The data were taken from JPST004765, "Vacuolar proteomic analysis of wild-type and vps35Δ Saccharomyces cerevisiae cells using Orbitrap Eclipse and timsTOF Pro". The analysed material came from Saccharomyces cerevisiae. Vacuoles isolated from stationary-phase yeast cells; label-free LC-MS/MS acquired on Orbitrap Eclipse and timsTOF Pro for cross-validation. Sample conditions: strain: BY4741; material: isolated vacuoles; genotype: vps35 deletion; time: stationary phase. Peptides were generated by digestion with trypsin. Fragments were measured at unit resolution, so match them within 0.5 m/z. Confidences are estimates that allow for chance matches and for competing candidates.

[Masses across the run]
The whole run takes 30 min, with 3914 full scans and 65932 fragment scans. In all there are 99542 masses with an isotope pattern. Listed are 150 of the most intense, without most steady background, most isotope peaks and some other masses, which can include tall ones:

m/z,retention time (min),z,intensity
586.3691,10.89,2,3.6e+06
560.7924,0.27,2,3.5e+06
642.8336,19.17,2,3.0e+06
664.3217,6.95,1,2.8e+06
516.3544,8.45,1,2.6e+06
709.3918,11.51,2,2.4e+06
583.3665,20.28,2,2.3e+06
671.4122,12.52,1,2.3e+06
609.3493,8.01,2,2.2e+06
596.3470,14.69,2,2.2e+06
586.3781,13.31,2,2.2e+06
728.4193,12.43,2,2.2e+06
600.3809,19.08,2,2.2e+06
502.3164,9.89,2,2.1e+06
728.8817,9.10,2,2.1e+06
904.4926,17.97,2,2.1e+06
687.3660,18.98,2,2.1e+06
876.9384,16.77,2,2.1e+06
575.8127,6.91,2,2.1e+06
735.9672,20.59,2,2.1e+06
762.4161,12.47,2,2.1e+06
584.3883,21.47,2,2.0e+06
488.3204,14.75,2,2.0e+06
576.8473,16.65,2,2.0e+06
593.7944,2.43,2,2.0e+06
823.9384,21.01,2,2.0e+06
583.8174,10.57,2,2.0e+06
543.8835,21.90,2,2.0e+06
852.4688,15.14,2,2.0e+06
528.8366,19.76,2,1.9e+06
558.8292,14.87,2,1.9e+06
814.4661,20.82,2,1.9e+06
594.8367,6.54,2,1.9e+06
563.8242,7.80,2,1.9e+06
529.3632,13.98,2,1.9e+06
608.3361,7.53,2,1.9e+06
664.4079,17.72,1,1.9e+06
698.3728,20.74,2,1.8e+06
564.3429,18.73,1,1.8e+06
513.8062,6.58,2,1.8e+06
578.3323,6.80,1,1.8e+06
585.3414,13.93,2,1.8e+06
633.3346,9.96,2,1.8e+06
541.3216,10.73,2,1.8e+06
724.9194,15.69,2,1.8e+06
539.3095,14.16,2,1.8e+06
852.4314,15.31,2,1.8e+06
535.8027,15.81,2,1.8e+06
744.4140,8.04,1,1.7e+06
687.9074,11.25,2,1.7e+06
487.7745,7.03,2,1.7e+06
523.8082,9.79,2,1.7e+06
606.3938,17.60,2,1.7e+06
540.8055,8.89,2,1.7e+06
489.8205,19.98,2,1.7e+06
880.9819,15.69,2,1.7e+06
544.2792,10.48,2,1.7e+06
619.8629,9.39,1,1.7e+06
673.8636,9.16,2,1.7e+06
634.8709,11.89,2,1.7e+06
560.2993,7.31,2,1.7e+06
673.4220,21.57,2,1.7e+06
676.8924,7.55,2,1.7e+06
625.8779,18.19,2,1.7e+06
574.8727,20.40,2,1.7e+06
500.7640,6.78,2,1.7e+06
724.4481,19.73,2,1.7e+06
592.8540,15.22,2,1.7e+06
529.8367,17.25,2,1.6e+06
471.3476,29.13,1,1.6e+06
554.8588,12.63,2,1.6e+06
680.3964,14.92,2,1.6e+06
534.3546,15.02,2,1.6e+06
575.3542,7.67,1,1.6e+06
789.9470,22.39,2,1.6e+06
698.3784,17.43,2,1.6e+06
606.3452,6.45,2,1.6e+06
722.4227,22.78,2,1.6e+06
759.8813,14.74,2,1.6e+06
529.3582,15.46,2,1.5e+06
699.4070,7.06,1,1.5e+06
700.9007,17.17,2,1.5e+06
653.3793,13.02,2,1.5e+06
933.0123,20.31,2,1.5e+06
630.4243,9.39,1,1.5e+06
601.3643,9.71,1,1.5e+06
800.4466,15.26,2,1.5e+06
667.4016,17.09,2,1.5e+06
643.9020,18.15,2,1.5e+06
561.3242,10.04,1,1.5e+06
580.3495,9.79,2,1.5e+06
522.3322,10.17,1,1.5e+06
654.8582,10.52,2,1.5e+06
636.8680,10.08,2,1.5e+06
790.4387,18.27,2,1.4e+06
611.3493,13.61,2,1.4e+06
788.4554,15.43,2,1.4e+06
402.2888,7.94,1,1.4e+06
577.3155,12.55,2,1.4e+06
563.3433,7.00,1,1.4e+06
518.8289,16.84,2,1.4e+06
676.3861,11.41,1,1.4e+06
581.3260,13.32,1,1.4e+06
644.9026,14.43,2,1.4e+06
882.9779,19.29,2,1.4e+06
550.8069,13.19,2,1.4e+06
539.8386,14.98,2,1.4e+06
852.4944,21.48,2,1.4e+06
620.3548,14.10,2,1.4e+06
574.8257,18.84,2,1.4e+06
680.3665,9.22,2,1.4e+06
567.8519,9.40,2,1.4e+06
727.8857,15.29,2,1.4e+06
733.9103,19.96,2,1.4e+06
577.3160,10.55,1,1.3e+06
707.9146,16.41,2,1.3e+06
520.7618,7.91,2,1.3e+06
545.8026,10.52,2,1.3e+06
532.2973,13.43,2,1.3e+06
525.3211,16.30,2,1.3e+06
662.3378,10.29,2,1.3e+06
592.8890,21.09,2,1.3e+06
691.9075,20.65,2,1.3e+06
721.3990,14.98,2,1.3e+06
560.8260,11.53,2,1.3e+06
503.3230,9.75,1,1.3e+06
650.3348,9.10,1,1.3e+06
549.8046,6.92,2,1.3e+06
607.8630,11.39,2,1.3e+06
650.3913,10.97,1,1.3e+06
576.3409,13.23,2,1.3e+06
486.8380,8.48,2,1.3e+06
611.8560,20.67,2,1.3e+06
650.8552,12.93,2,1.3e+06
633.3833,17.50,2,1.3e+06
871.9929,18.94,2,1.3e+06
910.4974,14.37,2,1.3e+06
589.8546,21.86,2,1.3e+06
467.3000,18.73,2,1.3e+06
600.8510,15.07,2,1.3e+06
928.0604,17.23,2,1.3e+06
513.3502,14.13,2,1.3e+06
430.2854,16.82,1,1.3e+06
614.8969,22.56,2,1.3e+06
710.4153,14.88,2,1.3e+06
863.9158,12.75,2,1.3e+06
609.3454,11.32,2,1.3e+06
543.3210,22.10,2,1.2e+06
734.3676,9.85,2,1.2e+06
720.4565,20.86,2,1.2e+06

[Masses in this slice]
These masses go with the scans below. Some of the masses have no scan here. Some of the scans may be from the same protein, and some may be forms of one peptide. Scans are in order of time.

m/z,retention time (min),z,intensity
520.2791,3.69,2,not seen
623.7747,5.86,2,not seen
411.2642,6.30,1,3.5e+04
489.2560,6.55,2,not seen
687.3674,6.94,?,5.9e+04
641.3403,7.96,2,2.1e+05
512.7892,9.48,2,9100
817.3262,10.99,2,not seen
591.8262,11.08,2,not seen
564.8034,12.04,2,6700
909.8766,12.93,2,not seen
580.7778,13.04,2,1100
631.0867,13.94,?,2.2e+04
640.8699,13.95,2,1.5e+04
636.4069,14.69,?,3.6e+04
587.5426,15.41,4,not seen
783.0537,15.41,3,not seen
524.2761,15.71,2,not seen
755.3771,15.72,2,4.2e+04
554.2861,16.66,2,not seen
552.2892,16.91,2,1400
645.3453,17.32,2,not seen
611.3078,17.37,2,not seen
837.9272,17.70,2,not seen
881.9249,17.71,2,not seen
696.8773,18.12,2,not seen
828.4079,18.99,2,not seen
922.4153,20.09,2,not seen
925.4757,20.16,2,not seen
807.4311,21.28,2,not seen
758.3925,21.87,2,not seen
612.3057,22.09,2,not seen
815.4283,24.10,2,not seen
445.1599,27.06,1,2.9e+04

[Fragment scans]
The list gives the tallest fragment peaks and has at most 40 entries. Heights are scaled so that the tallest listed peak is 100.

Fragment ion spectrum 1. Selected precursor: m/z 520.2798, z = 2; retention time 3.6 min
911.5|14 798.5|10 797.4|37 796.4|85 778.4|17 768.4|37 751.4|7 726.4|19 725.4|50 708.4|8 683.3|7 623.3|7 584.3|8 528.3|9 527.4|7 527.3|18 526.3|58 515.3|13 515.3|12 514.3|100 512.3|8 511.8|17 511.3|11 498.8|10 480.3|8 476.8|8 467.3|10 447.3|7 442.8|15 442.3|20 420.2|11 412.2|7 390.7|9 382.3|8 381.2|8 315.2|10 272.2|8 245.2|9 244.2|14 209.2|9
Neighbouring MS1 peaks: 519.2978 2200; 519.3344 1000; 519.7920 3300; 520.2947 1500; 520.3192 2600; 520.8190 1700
Candidate peptides:
  IERDPNAPK: 99%
Source protein: High mobility group protein 1 (HMO1, Q03973)
Fragment ions: b4 at 514.3; b7 at 796.4; y5 at 526.3; b6 at 725.4; a7 at 768.4; y7 at 797.4; b6 iso1 at 726.4; y5 iso1 at 527.3; b7-18 at 778.4; y2 at 244.2; b4 iso1 at 515.3; precursor-18(2+) at 511.3; y3 at 315.2; y7 iso1 at 798.5; b3-18 at 381.2; b6-17 at 708.4; y4-17 at 412.2; y6-18 at 623.3; b8(2+) at 447.3

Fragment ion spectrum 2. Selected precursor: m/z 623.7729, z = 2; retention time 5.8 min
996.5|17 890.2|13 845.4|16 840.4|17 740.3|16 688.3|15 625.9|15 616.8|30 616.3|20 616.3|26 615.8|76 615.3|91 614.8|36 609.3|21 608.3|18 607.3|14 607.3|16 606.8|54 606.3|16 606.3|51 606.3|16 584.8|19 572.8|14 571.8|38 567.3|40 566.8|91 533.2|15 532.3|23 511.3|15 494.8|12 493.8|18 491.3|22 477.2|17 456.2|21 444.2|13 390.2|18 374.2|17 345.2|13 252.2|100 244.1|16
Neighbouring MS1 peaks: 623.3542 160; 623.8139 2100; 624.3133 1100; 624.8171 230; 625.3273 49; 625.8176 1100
Candidate peptides:
  NHNENFTNEK: 99%
Source protein: SWR1-complex protein 4 (SWC4, P53201)
Fragment ions: b2 at 252.2; y9(2+) at 566.8; precursor-18(2+) at 614.8; y4 at 491.3; b5 at 609.3; y3 at 390.2; b4-18 at 477.2; b7-17 at 840.4

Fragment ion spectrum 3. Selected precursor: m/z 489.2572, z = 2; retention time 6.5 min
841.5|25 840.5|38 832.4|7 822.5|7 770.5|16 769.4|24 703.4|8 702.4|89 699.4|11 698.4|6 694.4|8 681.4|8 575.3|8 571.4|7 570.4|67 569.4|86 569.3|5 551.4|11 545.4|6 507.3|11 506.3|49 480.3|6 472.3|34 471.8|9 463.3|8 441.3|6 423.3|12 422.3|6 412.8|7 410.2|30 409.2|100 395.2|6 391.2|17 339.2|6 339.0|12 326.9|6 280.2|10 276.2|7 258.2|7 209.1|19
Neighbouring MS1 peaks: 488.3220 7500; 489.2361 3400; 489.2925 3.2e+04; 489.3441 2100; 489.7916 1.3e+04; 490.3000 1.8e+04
Candidate peptides:
  HAAEPPVEK: 99%
Source protein: High mobility group protein 1 (HMO1, Q03973)
Fragment ions: b4 at 409.2; b7 at 702.4; y5 at 569.4; b5 at 506.3; y8 at 840.5; y4 at 472.3; b4 iso1 at 410.2; y8 iso1 at 841.5; y7 at 769.4; b2 at 209.1; b4-18 at 391.2; y7 iso1 at 770.5; b5 iso1 at 507.3; y5-18 at 551.4; b3 at 280.2; b7 iso1 at 703.4; a6 at 575.3; y6-17 at 681.4; y2 at 276.2; y2-18 at 258.2; y8-18 at 822.5; precursor-18(2+) at 480.3; y6 at 698.4

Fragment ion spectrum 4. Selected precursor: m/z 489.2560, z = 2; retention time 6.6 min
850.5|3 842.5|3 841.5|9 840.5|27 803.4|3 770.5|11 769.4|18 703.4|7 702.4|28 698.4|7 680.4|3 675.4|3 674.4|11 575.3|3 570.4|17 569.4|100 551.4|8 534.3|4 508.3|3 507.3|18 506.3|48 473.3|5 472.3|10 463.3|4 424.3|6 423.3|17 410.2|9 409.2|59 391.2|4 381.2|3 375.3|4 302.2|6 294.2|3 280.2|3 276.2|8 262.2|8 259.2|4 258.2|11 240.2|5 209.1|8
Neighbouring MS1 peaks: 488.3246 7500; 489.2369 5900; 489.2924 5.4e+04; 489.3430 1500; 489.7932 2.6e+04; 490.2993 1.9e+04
The same precursor as scan 3 and at about the same time. The peaks in common include scan 3's b5, b7, y2, y4, y5, y6, y7 and y8.
Candidate peptides:
  HAAEPPVEK: 99%
Source protein: High mobility group protein 1 (HMO1, Q03973)
Fragment ions: y5 at 569.4; b4 at 409.2; b5 at 506.3; b7 at 702.4; y8 at 840.5; y7 at 769.4; b5 iso1 at 507.3; y5 iso1 at 570.4; y7 iso1 at 770.5; y2-18 at 258.2; a7 at 674.4; y4 at 472.3; y8 iso1 at 841.5; b4 iso1 at 410.2; b2 at 209.1; y5-18 at 551.4; b3-18 at 262.2; y2 at 276.2; b7 iso1 at 703.4; y6 at 698.4; y3 at 375.3; b4-18 at 391.2; a6 at 575.3; a4 at 381.2; b3 at 280.2; a8 at 803.4; y6-18 at 680.4

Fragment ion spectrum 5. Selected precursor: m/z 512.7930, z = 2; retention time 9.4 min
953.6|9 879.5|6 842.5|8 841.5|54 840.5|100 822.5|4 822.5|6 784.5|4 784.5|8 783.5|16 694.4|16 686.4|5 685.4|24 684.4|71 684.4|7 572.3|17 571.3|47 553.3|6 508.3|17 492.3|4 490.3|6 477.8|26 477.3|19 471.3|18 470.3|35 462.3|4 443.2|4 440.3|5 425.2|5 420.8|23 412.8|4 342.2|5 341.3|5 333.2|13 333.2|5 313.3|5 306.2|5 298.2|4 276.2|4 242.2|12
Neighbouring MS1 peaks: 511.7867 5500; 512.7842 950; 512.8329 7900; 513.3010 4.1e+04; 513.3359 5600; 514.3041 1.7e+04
Candidate peptides:
  ALGVITHGEK: 99%
Source protein: SWR1-complex protein 4 (SWC4, P53201)
Fragment ions: y8 at 840.5; y6 at 684.4; y8 iso1 at 841.5; y5 at 571.3; y4 at 470.3; y6 iso1 at 685.4; y8(2+) at 420.8; y9(2+) at 477.3; y5 iso1 at 572.3; y7 at 783.5; y3 at 333.2; b3 at 242.2; y9 at 953.6; y7 iso1 at 784.5; y5-18 at 553.3; y8-18 at 822.5; a4 at 313.3; b4 at 341.3; y2 at 276.2

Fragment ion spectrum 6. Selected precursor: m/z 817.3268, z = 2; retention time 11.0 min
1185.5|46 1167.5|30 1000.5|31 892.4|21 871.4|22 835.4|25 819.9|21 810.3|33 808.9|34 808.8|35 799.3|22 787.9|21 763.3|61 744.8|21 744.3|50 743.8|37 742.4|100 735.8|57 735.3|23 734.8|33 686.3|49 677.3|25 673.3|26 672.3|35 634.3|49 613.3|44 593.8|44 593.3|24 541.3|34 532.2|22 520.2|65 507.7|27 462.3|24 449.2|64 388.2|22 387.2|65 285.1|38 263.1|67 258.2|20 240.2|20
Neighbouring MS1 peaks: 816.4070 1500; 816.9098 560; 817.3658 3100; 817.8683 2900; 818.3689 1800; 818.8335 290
Candidate peptides:
  EKEPEEEENAWDE: 99%
Source protein: Protein transport protein DSL1 (DSL1, P53847)
Fragment ions: b6 at 742.4; y2 at 263.1; b3 at 387.2; y4 at 520.2; y3 at 449.2; y6 at 763.3; y5 at 634.3; b11(2+) at 686.3; b10 at 1185.5; b5 at 613.3; b12(2+) or y12-18(2+) at 743.8; b8 at 1000.5; b10-18 at 1167.5; b11-18(2+) at 677.3; b10(2+) at 593.3; b7 at 871.4; b3 iso1 at 388.2; y7 at 892.4; b2-18 at 240.2; b2 at 258.2

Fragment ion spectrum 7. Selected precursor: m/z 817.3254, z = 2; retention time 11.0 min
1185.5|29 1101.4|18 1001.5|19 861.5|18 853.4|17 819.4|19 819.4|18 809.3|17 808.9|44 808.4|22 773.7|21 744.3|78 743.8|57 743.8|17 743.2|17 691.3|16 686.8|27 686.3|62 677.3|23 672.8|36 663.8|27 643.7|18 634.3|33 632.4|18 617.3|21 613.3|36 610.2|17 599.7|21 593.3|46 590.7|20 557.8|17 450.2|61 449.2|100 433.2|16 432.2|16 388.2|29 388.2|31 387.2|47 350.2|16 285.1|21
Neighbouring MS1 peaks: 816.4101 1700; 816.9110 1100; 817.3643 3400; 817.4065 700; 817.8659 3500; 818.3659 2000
The same precursor as scan 6 and at about the same time. Shared peaks include scan 6's b3, b5, b10, b10(2+), b11(2+), y3 and y5.
Candidate peptides:
  EKEPEEEENAWDE: 99%
Source protein: Protein transport protein DSL1 (DSL1, P53847)
Fragment ions: y3 at 449.2; b11(2+) at 686.3; b3 at 387.2; b10(2+) at 593.3; b5 at 613.3; y5 at 634.3; b10 at 1185.5; precursor-18(2+) at 808.4; y5-17 at 617.3; b12(2+) or y12-18(2+) at 743.8; b9(2+) at 557.8; b7-18 at 853.4; y3-17 at 432.2

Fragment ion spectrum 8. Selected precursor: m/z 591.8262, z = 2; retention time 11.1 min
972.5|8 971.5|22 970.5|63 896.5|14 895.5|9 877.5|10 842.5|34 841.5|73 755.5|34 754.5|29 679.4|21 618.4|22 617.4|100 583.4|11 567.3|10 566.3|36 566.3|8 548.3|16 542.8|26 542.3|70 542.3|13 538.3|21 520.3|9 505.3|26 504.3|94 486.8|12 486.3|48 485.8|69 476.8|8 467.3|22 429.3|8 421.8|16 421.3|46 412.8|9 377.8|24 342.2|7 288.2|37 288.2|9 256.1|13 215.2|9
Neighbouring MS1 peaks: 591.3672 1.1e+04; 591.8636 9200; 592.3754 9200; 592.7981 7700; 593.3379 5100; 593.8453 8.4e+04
Candidate peptides:
  VLESHISEIR: 99%
Source protein: Protein transport protein DSL1 (DSL1, P53847)
Fragment ions: y5 at 617.4; y4 at 504.3; y7 at 841.5; y9(2+) at 542.3; y8(2+) at 485.8; y8 at 970.5; y7(2+) at 421.3; y2 at 288.2; b5 at 566.3; y7 iso1 at 842.5; y6 at 754.5; y4 iso1 at 505.3; y6(2+) at 377.8; y5 iso1 at 618.4; y8 iso1 at 971.5; a5 at 538.3; b6 at 679.4; b5-18 at 548.3; b5 iso1 at 567.3; b8-18 at 877.5; b8 at 895.5; b4 at 429.3; y8-18(2+) at 476.8; b3 at 342.2

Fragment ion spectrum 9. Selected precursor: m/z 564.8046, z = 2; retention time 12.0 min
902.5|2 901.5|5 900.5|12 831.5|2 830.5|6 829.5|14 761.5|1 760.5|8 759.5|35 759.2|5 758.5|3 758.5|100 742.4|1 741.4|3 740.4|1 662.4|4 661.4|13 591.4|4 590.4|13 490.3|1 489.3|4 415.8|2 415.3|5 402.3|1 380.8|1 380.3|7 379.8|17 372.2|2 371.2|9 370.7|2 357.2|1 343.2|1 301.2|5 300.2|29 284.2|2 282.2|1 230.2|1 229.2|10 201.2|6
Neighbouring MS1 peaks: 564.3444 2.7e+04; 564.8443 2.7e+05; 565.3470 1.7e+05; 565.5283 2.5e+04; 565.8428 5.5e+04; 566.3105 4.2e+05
Candidate peptides: unassigned

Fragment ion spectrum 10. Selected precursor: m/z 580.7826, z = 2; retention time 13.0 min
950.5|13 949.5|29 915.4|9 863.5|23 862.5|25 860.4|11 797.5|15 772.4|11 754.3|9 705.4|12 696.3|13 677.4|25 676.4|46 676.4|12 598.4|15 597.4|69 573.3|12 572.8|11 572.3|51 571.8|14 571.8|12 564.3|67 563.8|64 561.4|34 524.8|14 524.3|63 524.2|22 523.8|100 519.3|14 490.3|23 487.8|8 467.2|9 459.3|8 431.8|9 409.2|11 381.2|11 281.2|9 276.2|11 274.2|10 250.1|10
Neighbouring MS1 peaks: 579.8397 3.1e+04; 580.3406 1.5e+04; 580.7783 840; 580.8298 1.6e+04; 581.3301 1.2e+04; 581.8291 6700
Candidate peptides:
  NPSWDATIEK: 99%
Source protein: Protein transport protein DSL1 (DSL1, P53847)
Fragment ions: y9(2+) at 523.8; y6 at 676.4; y5 at 561.4; y8 at 949.5; y7 at 862.5; y6 iso1 at 677.4; y4 at 490.3; precursor-18(2+) at 571.8; y8 iso1 at 950.5; b7 at 772.4; y2 at 276.2; b3-18 at 281.2; b4-18 at 467.2; y7(2+) at 431.8; b7-18 at 754.3

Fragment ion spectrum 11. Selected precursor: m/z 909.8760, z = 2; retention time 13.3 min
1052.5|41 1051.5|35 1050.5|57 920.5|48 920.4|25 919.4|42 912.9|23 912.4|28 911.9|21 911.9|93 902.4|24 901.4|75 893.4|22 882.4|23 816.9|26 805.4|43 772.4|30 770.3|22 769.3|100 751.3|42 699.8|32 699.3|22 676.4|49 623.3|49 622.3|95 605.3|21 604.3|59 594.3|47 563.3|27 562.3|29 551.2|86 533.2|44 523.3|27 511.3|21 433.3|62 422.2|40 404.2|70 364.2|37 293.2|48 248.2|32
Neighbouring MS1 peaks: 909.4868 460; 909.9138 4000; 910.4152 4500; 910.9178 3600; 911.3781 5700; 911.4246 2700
Candidate peptides:
  EEYEAFMNENEGTQK: 99%
Source protein: SWR1-complex protein 4 (SWC4, P53201)
Fragment ions: b6 at 769.3; b5 at 622.3; b4 at 551.2; b3-18 at 404.2; y4 at 433.3; b5-18 at 604.3; y9 at 1050.5; y6 at 676.4; b5 iso1 at 623.3; a5 at 594.3; b4-18 at 533.2; y7 at 805.4; y8 at 919.4; b6-18 at 751.3; b3 at 422.2; y9 iso1 at 1051.5; y5 at 562.3; a4 at 523.3; y8 iso1 at 920.4; b7-18 at 882.4; y12(2+) at 699.3; b6 iso1 at 770.3; b5-18 iso1 at 605.3

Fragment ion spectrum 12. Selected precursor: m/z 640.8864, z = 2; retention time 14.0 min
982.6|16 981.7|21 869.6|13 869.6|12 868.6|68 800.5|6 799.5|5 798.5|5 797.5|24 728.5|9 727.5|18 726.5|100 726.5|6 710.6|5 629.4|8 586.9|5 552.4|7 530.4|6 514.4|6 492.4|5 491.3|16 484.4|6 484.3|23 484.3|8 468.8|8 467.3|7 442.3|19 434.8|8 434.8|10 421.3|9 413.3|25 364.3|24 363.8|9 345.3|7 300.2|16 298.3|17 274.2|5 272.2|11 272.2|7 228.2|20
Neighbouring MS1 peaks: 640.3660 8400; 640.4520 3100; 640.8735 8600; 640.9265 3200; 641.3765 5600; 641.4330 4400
Candidate peptides:
  DAIIAAPVK[+57.0215]AVR: 90%
Source protein: High mobility group protein 1 (HMO1, Q03973)
Fragment ions: y6 at 726.5; y8 at 868.6; b4 at 413.3; y7 at 797.5; b5 at 484.3; y9 at 981.7; y6 iso1 at 727.5; y9 iso1 at 982.6; y9(2+) at 491.3; b3 at 300.2; y8 iso1 at 869.6; a3 at 272.2; y8(2+) at 434.8; y6(2+) at 363.8; b9(2+) at 468.8; y5 at 629.4; b5-17 at 467.3; y3 at 345.3; y4 at 530.4; y2 at 274.2; y7 iso1 at 798.5

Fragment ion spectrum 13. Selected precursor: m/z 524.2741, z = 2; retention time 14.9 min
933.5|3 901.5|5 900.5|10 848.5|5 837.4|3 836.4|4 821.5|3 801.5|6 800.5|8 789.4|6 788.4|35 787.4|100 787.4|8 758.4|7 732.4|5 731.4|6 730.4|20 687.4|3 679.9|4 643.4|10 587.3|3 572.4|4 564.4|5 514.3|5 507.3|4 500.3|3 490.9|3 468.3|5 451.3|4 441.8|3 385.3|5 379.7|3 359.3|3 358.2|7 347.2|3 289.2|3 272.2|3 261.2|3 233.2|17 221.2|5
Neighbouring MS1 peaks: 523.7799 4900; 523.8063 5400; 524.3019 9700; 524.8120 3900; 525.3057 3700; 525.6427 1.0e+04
Candidate peptides:
  FLGSEELPR: 99%
Source protein: Protein TRI1 (TRI1, Q05024)
Fragment ions: y7 at 787.4; y7 iso1 at 788.4; y6 at 730.4; a2 at 233.2; y8 at 900.5; y5 at 643.4; b7-18 at 758.4; y6 iso1 at 731.4; y8 iso1 at 901.5; y4 at 514.3; y3 at 385.3; b2 at 261.2; y2 at 272.2

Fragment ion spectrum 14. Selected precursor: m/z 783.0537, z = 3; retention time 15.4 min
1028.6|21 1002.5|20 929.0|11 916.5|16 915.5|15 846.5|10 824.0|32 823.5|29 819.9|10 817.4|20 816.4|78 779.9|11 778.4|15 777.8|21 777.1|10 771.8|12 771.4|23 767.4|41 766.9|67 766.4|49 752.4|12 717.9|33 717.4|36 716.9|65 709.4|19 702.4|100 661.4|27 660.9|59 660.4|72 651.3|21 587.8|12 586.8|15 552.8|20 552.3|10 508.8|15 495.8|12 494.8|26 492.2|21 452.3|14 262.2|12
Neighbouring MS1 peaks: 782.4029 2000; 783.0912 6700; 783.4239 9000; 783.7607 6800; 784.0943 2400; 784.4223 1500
Candidate peptides:
  TSGVNHLHGISSELVNPIDDDK: 99%
Source protein: High mobility group protein 1 (HMO1, Q03973)
Fragment ions: y6 at 702.4; y7 at 816.4; b13(2+) at 660.4; b14(2+) at 716.9; b15(2+) at 766.4; b16(2+) at 823.5; b13-18(2+) at 651.3; y9 at 1028.6; y4 at 492.2; y7 iso1 at 817.4; b7 at 709.4; b10(2+) at 508.8; b12-18(2+) at 586.8; y8 at 915.5; b9(2+) at 452.3; y2 at 262.2; b8 at 846.5; b11(2+) at 552.3; y15(2+) at 819.9; precursor-18(3+) at 777.1

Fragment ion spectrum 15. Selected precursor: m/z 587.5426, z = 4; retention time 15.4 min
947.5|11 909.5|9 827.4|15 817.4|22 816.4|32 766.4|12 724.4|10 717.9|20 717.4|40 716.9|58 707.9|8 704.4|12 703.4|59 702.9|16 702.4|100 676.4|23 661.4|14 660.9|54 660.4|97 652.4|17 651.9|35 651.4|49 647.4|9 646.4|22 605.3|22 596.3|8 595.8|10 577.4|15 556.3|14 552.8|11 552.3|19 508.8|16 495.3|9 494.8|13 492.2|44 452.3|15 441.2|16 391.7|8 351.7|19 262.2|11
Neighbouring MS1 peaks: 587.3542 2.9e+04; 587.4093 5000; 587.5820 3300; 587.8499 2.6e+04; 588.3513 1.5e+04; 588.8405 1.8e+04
Same neutral mass as scan 14, at another charge and at about the same time. The peaks in common include scan 14's b11(2+), b13(2+), b14(2+), b15(2+), y2, y4, y6 and y7.
Candidate peptides:
  TSGVNHLHGISSELVNPIDDDK: 99%
Source protein: High mobility group protein 1 (HMO1, Q03973)
Fragment ions: y6 at 702.4; b13(2+) at 660.4; b14(2+) at 716.9; b13-18(2+) at 651.4; y4 at 492.2; y7 at 816.4; y5 at 605.3; y6(2+) at 351.7; b11(2+) at 552.3; b5-18 at 441.2; b10(2+) at 508.8; b9(2+) at 452.3; b15(2+) at 766.4; y2 at 262.2; b12(2+) at 595.8; b14-18(2+) at 707.9; b6 at 596.3

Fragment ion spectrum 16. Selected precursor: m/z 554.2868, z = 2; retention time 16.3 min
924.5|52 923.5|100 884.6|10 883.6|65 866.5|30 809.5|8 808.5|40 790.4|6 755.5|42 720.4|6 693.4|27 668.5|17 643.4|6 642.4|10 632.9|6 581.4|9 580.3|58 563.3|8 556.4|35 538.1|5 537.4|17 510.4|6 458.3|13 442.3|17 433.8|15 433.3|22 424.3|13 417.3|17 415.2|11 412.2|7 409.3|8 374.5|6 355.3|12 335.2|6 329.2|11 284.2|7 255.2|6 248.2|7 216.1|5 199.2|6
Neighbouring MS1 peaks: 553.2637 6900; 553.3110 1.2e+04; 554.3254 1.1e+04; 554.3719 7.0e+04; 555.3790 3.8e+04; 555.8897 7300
Candidate peptides:
  AIDDIYEIR: 99%
Source protein: Protein transport protein DSL1 (DSL1, P53847)
Fragment ions: y7 at 923.5; y4 at 580.3; y7 iso1 at 924.5; y6 at 808.5; y5 at 693.4; y3 at 417.3; b4 at 415.2; y4 iso1 at 581.4; y4-17 at 563.3; y6 iso1 at 809.5; y6-18 at 790.4; b5-18 at 510.4

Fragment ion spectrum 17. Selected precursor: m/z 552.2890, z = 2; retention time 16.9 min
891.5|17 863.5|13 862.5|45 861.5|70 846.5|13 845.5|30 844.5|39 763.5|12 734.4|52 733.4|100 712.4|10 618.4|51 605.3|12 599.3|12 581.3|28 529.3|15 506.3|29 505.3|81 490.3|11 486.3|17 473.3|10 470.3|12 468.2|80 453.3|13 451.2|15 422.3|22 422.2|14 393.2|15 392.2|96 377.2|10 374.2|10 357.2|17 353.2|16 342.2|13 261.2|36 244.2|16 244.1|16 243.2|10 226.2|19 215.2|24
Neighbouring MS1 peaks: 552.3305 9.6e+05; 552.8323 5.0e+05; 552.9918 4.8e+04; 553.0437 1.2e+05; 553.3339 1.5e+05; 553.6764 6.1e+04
Candidate peptides:
  EIQDLLMNK: 99%
Source protein: Protein transport protein DSL1 (DSL1, P53847)
Fragment ions: y6 at 733.4; y3 at 392.2; y4 at 505.3; b4-18 at 468.2; y7 at 861.5; y6 iso1 at 734.4; y5 at 618.4; y7 iso1 at 862.5; y7-17 at 844.5; y2 at 261.2; y4 iso1 at 506.3; b5-18 at 581.3; a2 at 215.2; b4 at 486.3; y2-17 at 244.2; b3-18 at 353.2; y3 iso1 at 393.2; b5 at 599.3; y3-18 at 374.2; b2 at 243.2; b6 at 712.4

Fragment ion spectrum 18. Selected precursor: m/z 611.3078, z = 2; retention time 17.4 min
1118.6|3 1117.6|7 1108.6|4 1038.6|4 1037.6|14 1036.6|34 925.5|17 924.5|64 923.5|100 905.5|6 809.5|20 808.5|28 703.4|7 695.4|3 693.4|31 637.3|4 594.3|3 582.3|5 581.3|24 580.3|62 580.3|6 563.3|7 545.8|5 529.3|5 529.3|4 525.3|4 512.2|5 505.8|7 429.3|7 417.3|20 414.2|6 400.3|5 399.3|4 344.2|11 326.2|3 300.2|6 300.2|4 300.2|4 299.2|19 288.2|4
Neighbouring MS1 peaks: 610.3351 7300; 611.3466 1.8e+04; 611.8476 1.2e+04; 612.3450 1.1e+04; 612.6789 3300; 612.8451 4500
Relative to scan 16, the neutral mass is about 114.04 Da heavier. The peaks in common include that scan's y3, y4, y5, y6 and y7. Shifted by that mass: that scan's b4 to 529.3 (b5 here).
Candidate peptides:
  NAIDDIYEIR: 99%
Source protein: Protein transport protein DSL1 (DSL1, P53847)
Fragment ions: y7 at 923.5; y7 iso1 at 924.5; y4 at 580.3; y8 at 1036.6; y5 at 693.4; y6 at 808.5; y4 iso1 at 581.3; y3 at 417.3; b3 at 299.2; y8 iso1 at 1037.6; y4-17 at 563.3; b4 at 414.2; y7-18 at 905.5; b5 at 529.3; b5-17 at 512.2; y3-17 at 400.3; y3-18 at 399.3; y2 at 288.2

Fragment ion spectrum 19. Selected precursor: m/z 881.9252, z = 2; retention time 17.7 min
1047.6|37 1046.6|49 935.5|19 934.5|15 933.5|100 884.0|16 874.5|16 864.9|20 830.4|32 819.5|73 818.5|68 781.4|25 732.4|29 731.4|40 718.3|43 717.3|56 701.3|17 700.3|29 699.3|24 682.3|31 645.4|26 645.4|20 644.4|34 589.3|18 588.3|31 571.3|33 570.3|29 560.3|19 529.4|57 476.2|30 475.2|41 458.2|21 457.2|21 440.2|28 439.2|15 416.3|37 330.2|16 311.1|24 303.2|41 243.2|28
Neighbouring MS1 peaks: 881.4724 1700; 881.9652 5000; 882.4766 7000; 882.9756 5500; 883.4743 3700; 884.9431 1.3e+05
Candidate peptides:
  SNGSELELDSSDLLQR: 99%
Source protein: Protein transport protein DSL1 (DSL1, P53847)
Fragment ions: y8 at 933.5; y7 at 818.5; y4 at 529.4; b7 at 717.3; y9 at 1046.6; b5 at 475.2; y2 at 303.2; y6 at 731.4; y9 iso1 at 1047.6; y3 at 416.3; y5 at 644.4; b6-17 at 571.3; b8 at 830.4; b6 at 588.3; b6-18 at 570.3; b7-17 at 700.3; y14(2+) at 781.4; b7-18 at 699.3; b5-18 at 457.2; a6 at 560.3; y8 iso1 at 934.5

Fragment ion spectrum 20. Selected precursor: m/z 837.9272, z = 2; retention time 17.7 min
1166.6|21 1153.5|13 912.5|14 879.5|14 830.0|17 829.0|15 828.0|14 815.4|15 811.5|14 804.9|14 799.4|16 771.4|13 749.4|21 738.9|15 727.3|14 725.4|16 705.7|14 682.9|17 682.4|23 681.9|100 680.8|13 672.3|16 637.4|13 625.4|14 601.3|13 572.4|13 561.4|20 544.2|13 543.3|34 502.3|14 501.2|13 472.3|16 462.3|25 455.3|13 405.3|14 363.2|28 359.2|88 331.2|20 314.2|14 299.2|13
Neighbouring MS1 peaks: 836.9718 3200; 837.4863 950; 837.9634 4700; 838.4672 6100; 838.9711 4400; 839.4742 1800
Candidate peptides:
  SAAEIAEEEALVVESK: 90%
Source protein: SWR1-complex protein 4 (SWC4, P53201)
Fragment ions: b4 at 359.2; b6 at 543.3; y3 at 363.2; y4 at 462.3; a4 at 331.2; y5 at 561.4; b5 at 472.3; b7 at 672.3; precursor-18(2+) at 829.0; b9-18 at 912.5; y9(2+) at 502.3; b6 iso1 at 544.2

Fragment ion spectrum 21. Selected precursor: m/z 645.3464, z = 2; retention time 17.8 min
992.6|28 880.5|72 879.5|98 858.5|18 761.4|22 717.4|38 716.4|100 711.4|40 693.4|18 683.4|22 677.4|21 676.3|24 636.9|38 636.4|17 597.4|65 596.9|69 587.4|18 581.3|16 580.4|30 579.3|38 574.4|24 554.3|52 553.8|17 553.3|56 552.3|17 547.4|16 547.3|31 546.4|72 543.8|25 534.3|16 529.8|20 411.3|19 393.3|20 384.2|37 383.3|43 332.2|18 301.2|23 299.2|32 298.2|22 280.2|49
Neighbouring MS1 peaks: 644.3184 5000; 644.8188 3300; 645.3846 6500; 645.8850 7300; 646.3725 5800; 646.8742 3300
Candidate peptides:
  PSLLYHFVEGK: 99%
Source protein: FAS1 domain-containing protein YLR001C (YLR001C, Q07895)
Fragment ions: y6 at 716.4; y7 at 879.5; y7 iso1 at 880.5; y10(2+) at 596.9; y9(2+) at 553.3; b3-18 at 280.2; a4 at 383.3; b6 at 711.4; y5 at 579.3; y6 iso1 at 717.4; y8 at 992.6; b9(2+) at 543.8; b5 at 574.4; b3 at 298.2; a6 at 683.4; b4-18 at 393.3; b4 at 411.3; b7 at 858.5; b6-18 at 693.4; precursor-18(2+) at 636.4

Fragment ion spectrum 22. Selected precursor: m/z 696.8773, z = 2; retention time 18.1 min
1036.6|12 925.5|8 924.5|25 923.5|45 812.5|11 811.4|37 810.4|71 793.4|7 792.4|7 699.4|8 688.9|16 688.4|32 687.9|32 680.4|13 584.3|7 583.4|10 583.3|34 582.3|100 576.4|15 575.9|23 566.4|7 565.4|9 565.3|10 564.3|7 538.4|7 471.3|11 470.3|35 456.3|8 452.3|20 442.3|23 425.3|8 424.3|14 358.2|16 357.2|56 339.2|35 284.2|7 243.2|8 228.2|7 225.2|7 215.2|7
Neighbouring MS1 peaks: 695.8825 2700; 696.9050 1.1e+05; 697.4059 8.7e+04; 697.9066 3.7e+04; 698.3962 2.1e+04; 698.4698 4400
Candidate peptides:
  ELNLLDLPSNHK: 99%
Source protein: FAS1 domain-containing protein YLR001C (YLR001C, Q07895)
Fragment ions: y5 at 582.3; y7 at 810.4; b3 at 357.2; y8 at 923.5; b4 at 470.3; b3-18 at 339.2; precursor-18(2+) at 687.9; y8 iso1 at 924.5; a4 at 442.3; y10(2+) at 575.9; b4-18 at 452.3; b3 iso1 at 358.2; b6-18 at 680.4; y9 at 1036.6; b4 iso1 at 471.3; b5 at 583.4; b5-18 at 565.4; b2 at 243.2; y5-18 at 564.3; y2 at 284.2; b2-18 at 225.2; y7-18 at 792.4; a2 at 215.2

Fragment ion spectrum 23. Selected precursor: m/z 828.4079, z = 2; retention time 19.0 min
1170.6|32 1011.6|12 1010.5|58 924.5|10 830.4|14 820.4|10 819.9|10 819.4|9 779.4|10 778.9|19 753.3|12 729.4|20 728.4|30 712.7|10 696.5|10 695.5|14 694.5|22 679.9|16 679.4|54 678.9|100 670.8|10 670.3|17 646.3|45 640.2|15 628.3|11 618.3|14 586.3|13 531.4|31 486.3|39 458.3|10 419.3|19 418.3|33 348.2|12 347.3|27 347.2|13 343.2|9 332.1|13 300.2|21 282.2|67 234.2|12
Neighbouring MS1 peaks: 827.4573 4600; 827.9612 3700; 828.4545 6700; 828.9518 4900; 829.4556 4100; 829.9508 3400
Candidate peptides:
  VTVWC[+57.0215]SNDYLALSK: 99%
Source protein: 5-aminolevulinate synthase, mitochondrial (HEM1, P09950)
Fragment ions: y11(2+) at 678.9; b3-18 at 282.2; y9 at 1010.5; b5 at 646.3; b4 at 486.3; y4 at 418.3; y10 at 1170.6; y5 at 531.4; y12(2+) at 728.4; y3 at 347.3; y6 at 694.5; b3 at 300.2; y13(2+) at 778.9; a5 at 618.3; b7-17 at 830.4; y9 iso1 at 1011.6; y2 at 234.2; b5-18 at 628.3; a4 at 458.3

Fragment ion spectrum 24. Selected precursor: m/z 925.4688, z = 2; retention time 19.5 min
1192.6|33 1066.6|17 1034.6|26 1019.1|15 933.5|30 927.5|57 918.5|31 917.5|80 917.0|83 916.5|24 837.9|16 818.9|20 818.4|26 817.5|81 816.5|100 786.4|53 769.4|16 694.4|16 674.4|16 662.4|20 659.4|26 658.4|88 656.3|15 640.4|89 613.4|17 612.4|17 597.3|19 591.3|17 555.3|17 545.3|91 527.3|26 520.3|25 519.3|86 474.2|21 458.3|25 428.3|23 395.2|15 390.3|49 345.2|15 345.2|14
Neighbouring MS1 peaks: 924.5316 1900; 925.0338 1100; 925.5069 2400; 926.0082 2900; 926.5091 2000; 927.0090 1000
Candidate peptides:
  ITENSIQFTPTVEWGK: 99%
Source protein: Protein transport protein DSL1 (DSL1, P53847)
Fragment ions: y7 at 816.5; b5 at 545.3; b6-18 at 640.4; b6 at 658.4; y4 at 519.3; y8 at 917.5; b7 at 786.4; y3 at 390.3; y10 at 1192.6; y8 iso1 at 918.5; b8 at 933.5; b6 iso1 at 659.4; b5-18 at 527.3; b9 at 1034.6; b4 at 458.3; y4 iso1 at 520.3; b7-17 at 769.4

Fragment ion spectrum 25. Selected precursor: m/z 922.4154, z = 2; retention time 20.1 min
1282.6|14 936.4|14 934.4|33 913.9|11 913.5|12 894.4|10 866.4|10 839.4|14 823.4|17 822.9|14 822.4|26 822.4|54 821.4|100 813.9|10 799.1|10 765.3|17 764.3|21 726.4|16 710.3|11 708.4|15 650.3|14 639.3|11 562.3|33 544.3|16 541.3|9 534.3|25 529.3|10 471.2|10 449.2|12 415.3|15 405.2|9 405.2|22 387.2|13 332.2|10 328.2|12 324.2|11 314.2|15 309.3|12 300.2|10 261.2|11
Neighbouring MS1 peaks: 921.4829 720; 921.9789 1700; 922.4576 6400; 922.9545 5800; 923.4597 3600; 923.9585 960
Candidate peptides:
  SIVDFYNAIGDDEEEK: 99%
Source protein: High mobility group protein 1 (HMO1, Q03973)
Fragment ions: y7 at 821.4; y7 iso1 at 822.4; y8 at 934.4; b5 at 562.3; y4 or a5 at 534.3; y3 at 405.2; y6 at 764.3; b5-18 at 544.3; b6-17 at 708.4; b4 at 415.3; y11 at 1282.6; b7 at 839.4; a4 or y3-18 at 387.2; precursor-18(2+) at 913.5; b3 at 300.2

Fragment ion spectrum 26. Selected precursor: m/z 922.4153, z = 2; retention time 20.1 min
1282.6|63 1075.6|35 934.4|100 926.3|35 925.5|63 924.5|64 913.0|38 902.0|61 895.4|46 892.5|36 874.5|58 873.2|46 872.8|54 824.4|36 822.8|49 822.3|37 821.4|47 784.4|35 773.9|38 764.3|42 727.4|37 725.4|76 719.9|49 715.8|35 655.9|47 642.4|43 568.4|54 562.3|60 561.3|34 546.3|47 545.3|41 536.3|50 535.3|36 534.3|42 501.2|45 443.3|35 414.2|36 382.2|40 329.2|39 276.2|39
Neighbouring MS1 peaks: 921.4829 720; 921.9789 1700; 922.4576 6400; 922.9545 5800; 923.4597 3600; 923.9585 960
Same precursor as scan 25 and at about the same time. Recurring here: that scan's b5, y6, y7, y8 and y11.
Candidate peptides:
  SIVDFYNAIGDDEEEK: 99%
Source protein: High mobility group protein 1 (HMO1, Q03973)
Fragment ions: y8 at 934.4; b6 at 725.4; y11 at 1282.6; b5 at 562.3; y7 at 821.4; y6 at 764.3; y4 at 534.3; y2 at 276.2; b8-18 at 892.5

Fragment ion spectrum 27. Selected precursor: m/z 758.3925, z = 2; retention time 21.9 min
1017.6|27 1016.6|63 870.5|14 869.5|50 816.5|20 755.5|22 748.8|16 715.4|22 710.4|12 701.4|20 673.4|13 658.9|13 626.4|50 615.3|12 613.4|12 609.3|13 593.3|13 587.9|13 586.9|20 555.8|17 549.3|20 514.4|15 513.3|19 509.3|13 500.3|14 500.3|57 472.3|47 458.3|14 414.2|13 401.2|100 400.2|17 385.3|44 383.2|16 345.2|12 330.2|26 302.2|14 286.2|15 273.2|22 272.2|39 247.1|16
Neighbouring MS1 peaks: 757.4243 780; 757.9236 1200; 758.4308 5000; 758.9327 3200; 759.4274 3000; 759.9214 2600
Candidate peptides:
  AVDDVFNELQLPR: 99%
Source protein: 5-aminolevulinate synthase, mitochondrial (HEM1, P09950)
Fragment ions: b4 at 401.2; y8 at 1016.6; b5 at 500.3; y5 at 626.4; y7 at 869.5; a5 at 472.3; y3 at 385.3; y2 at 272.2; y8 iso1 at 1017.6; y6 at 755.5; y4 at 513.3; b4-18 at 383.2; b3 at 286.2; y7 iso1 at 870.5; y11(2+) at 673.4

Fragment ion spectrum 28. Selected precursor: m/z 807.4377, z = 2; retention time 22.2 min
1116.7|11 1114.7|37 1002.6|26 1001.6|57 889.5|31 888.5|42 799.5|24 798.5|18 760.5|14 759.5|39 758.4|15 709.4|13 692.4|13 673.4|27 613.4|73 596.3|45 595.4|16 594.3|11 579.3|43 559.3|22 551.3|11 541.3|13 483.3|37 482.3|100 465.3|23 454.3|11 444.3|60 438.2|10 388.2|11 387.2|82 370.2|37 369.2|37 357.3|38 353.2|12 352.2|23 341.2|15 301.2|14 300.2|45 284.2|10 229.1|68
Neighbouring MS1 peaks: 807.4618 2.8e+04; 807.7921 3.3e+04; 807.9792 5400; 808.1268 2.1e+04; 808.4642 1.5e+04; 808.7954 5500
Candidate peptides:
  NNASIILESLDSPLK: 99%
Source protein: Protein transport protein DSL1 (DSL1, P53847)
Fragment ions: b5-18 at 482.3; b4 at 387.2; b6 at 613.4; b2 at 229.1; y4 at 444.3; y9 at 1001.6; b6-17 at 596.3; b3 at 300.2; y8 at 888.5; y7 at 759.5; y3 at 357.3; y10 at 1114.7; b5-18 iso1 at 483.3; b4-18 at 369.2; b4-17 at 370.2; y8 iso1 at 889.5; y9 iso1 at 1002.6; y5 at 559.3; precursor-18(2+) at 798.5; b6-18 at 595.4; y7 iso1 at 760.5; b7-17 at 709.4; y5-18 at 541.3; b4 iso1 at 388.2

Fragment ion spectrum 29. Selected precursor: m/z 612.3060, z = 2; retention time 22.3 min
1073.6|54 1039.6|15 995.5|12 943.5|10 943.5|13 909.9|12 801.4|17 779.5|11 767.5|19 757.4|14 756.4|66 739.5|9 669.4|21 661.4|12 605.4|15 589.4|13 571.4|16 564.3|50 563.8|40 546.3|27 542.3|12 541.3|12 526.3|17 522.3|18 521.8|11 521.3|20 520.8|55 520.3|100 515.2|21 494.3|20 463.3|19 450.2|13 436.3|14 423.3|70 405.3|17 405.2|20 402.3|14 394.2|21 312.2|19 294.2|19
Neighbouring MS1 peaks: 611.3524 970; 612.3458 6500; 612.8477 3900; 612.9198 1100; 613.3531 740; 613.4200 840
Candidate peptides:
  PSPWSFVEFK: 99%
Source protein: SWR1-complex protein 4 (SWC4, P53201)
Fragment ions: y8(2+) at 520.3; y3 at 423.3; y6 at 756.4; y9(2+) at 563.8; y5 at 669.4; y3-18 at 405.2; y2 at 294.2; y4 at 522.3; b7 at 801.4; y8 at 1039.6; y6 iso1 at 757.4; b4-18 at 450.2

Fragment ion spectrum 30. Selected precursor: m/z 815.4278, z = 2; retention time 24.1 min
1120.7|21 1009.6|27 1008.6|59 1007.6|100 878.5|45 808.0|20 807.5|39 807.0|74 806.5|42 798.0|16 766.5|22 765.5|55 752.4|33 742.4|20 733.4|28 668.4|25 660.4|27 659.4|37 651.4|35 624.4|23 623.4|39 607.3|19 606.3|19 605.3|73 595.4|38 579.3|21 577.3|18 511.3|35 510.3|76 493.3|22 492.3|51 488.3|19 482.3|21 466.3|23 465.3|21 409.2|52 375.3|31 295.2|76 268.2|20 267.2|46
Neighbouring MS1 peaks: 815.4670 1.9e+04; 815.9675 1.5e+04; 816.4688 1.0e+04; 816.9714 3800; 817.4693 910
Candidate peptides:
  FFNTIEINYLLDK: 99%
Source protein: FAS1 domain-containing protein YLR001C (YLR001C, Q07895)
Fragment ions: y8 at 1007.6; b4 at 510.3; b2 at 295.2; b5-18 at 605.3; y8 iso1 at 1008.6; y6 at 765.5; b3 at 409.2; b4-18 at 492.3; a2 at 267.2; y7 at 878.5; precursor-18(2+) at 806.5; b5 at 623.4; a5 at 595.4; b4 iso1 at 511.3; y5 at 651.4; b6 at 752.4; y3 at 375.3; y11(2+) at 668.4; y6 iso1 at 766.5; a4 at 482.3; y9 at 1120.7; y4 at 488.3

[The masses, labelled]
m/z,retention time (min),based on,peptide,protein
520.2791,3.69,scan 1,IERDPNAPK,HMO1
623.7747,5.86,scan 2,NHNENFTNEK,SWC4
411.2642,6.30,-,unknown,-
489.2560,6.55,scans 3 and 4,HAAEPPVEK,HMO1
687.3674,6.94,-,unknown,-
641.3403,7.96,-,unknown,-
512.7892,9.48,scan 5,ALGVITHGEK,SWC4
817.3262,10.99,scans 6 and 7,EKEPEEEENAWDE,DSL1
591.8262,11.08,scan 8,VLESHISEIR,DSL1
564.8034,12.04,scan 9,unknown,-
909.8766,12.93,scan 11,EEYEAFMNENEGTQK,SWC4
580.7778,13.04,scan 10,NPSWDATIEK,DSL1
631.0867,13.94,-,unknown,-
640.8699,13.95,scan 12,DAIIAAPVK[+57.0215]AVR,HMO1
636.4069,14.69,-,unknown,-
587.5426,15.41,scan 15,TSGVNHLHGISSELVNPIDDDK,HMO1
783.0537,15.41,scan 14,TSGVNHLHGISSELVNPIDDDK,HMO1
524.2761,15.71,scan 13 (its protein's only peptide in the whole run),FLGSEELPR,TRI1 (rests on one peptide)
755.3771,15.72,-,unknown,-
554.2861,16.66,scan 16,AIDDIYEIR,DSL1
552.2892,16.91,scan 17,EIQDLLMNK,DSL1
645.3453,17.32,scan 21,PSLLYHFVEGK,YLR001C
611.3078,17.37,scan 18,NAIDDIYEIR,DSL1
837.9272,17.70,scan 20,SAAEIAEEEALVVESK,SWC4
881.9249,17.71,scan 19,SNGSELELDSSDLLQR,DSL1
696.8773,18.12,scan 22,ELNLLDLPSNHK,YLR001C
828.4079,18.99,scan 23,VTVWC[+57.0215]SNDYLALSK,HEM1
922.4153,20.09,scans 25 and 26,SIVDFYNAIGDDEEEK,HMO1
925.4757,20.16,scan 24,ITENSIQFTPTVEWGK,DSL1
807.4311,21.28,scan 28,NNASIILESLDSPLK,DSL1
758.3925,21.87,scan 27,AVDDVFNELQLPR,HEM1
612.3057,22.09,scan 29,PSPWSFVEFK,SWC4
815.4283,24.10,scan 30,FFNTIEINYLLDK,YLR001C
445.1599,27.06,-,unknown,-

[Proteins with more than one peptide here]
- Scans 1, 3, 4, 12, 14, 15, 25 and 26: 5 peptides of High mobility group protein 1 (HMO1, Q03973). These scans cover residues 33-48, 63-96, 99-107 and 209-217 of its 246 residues.
- Scans 2, 5, 11, 20 and 29: 5 peptides of SWR1-complex protein 4 (SWC4, P53201). These scans cover residues 75-84, 126-140, 147-156, 247-262 and 392-401 of its 476 residues.
- Scans 6, 7, 8, 10, 16, 17, 18, 19, 24 and 28: 9 peptides of Protein transport protein DSL1 (DSL1, P53847). These scans cover residues 29-44, 134-149, 290-304, 332-340, 351-360, 445-457, 599-608 and 739-748 of its 754 residues.
- Scans 21, 22 and 30: 3 peptides of FAS1 domain-containing protein YLR001C (YLR001C, Q07895). These scans cover residues 215-227, 374-384 and 485-496 of its 862 residues.
- Scans 23 and 27: 2 peptides of 5-aminolevulinate synthase, mitochondrial (HEM1, P09950). These scans cover residues 115-128 and 479-491 of its 548 residues.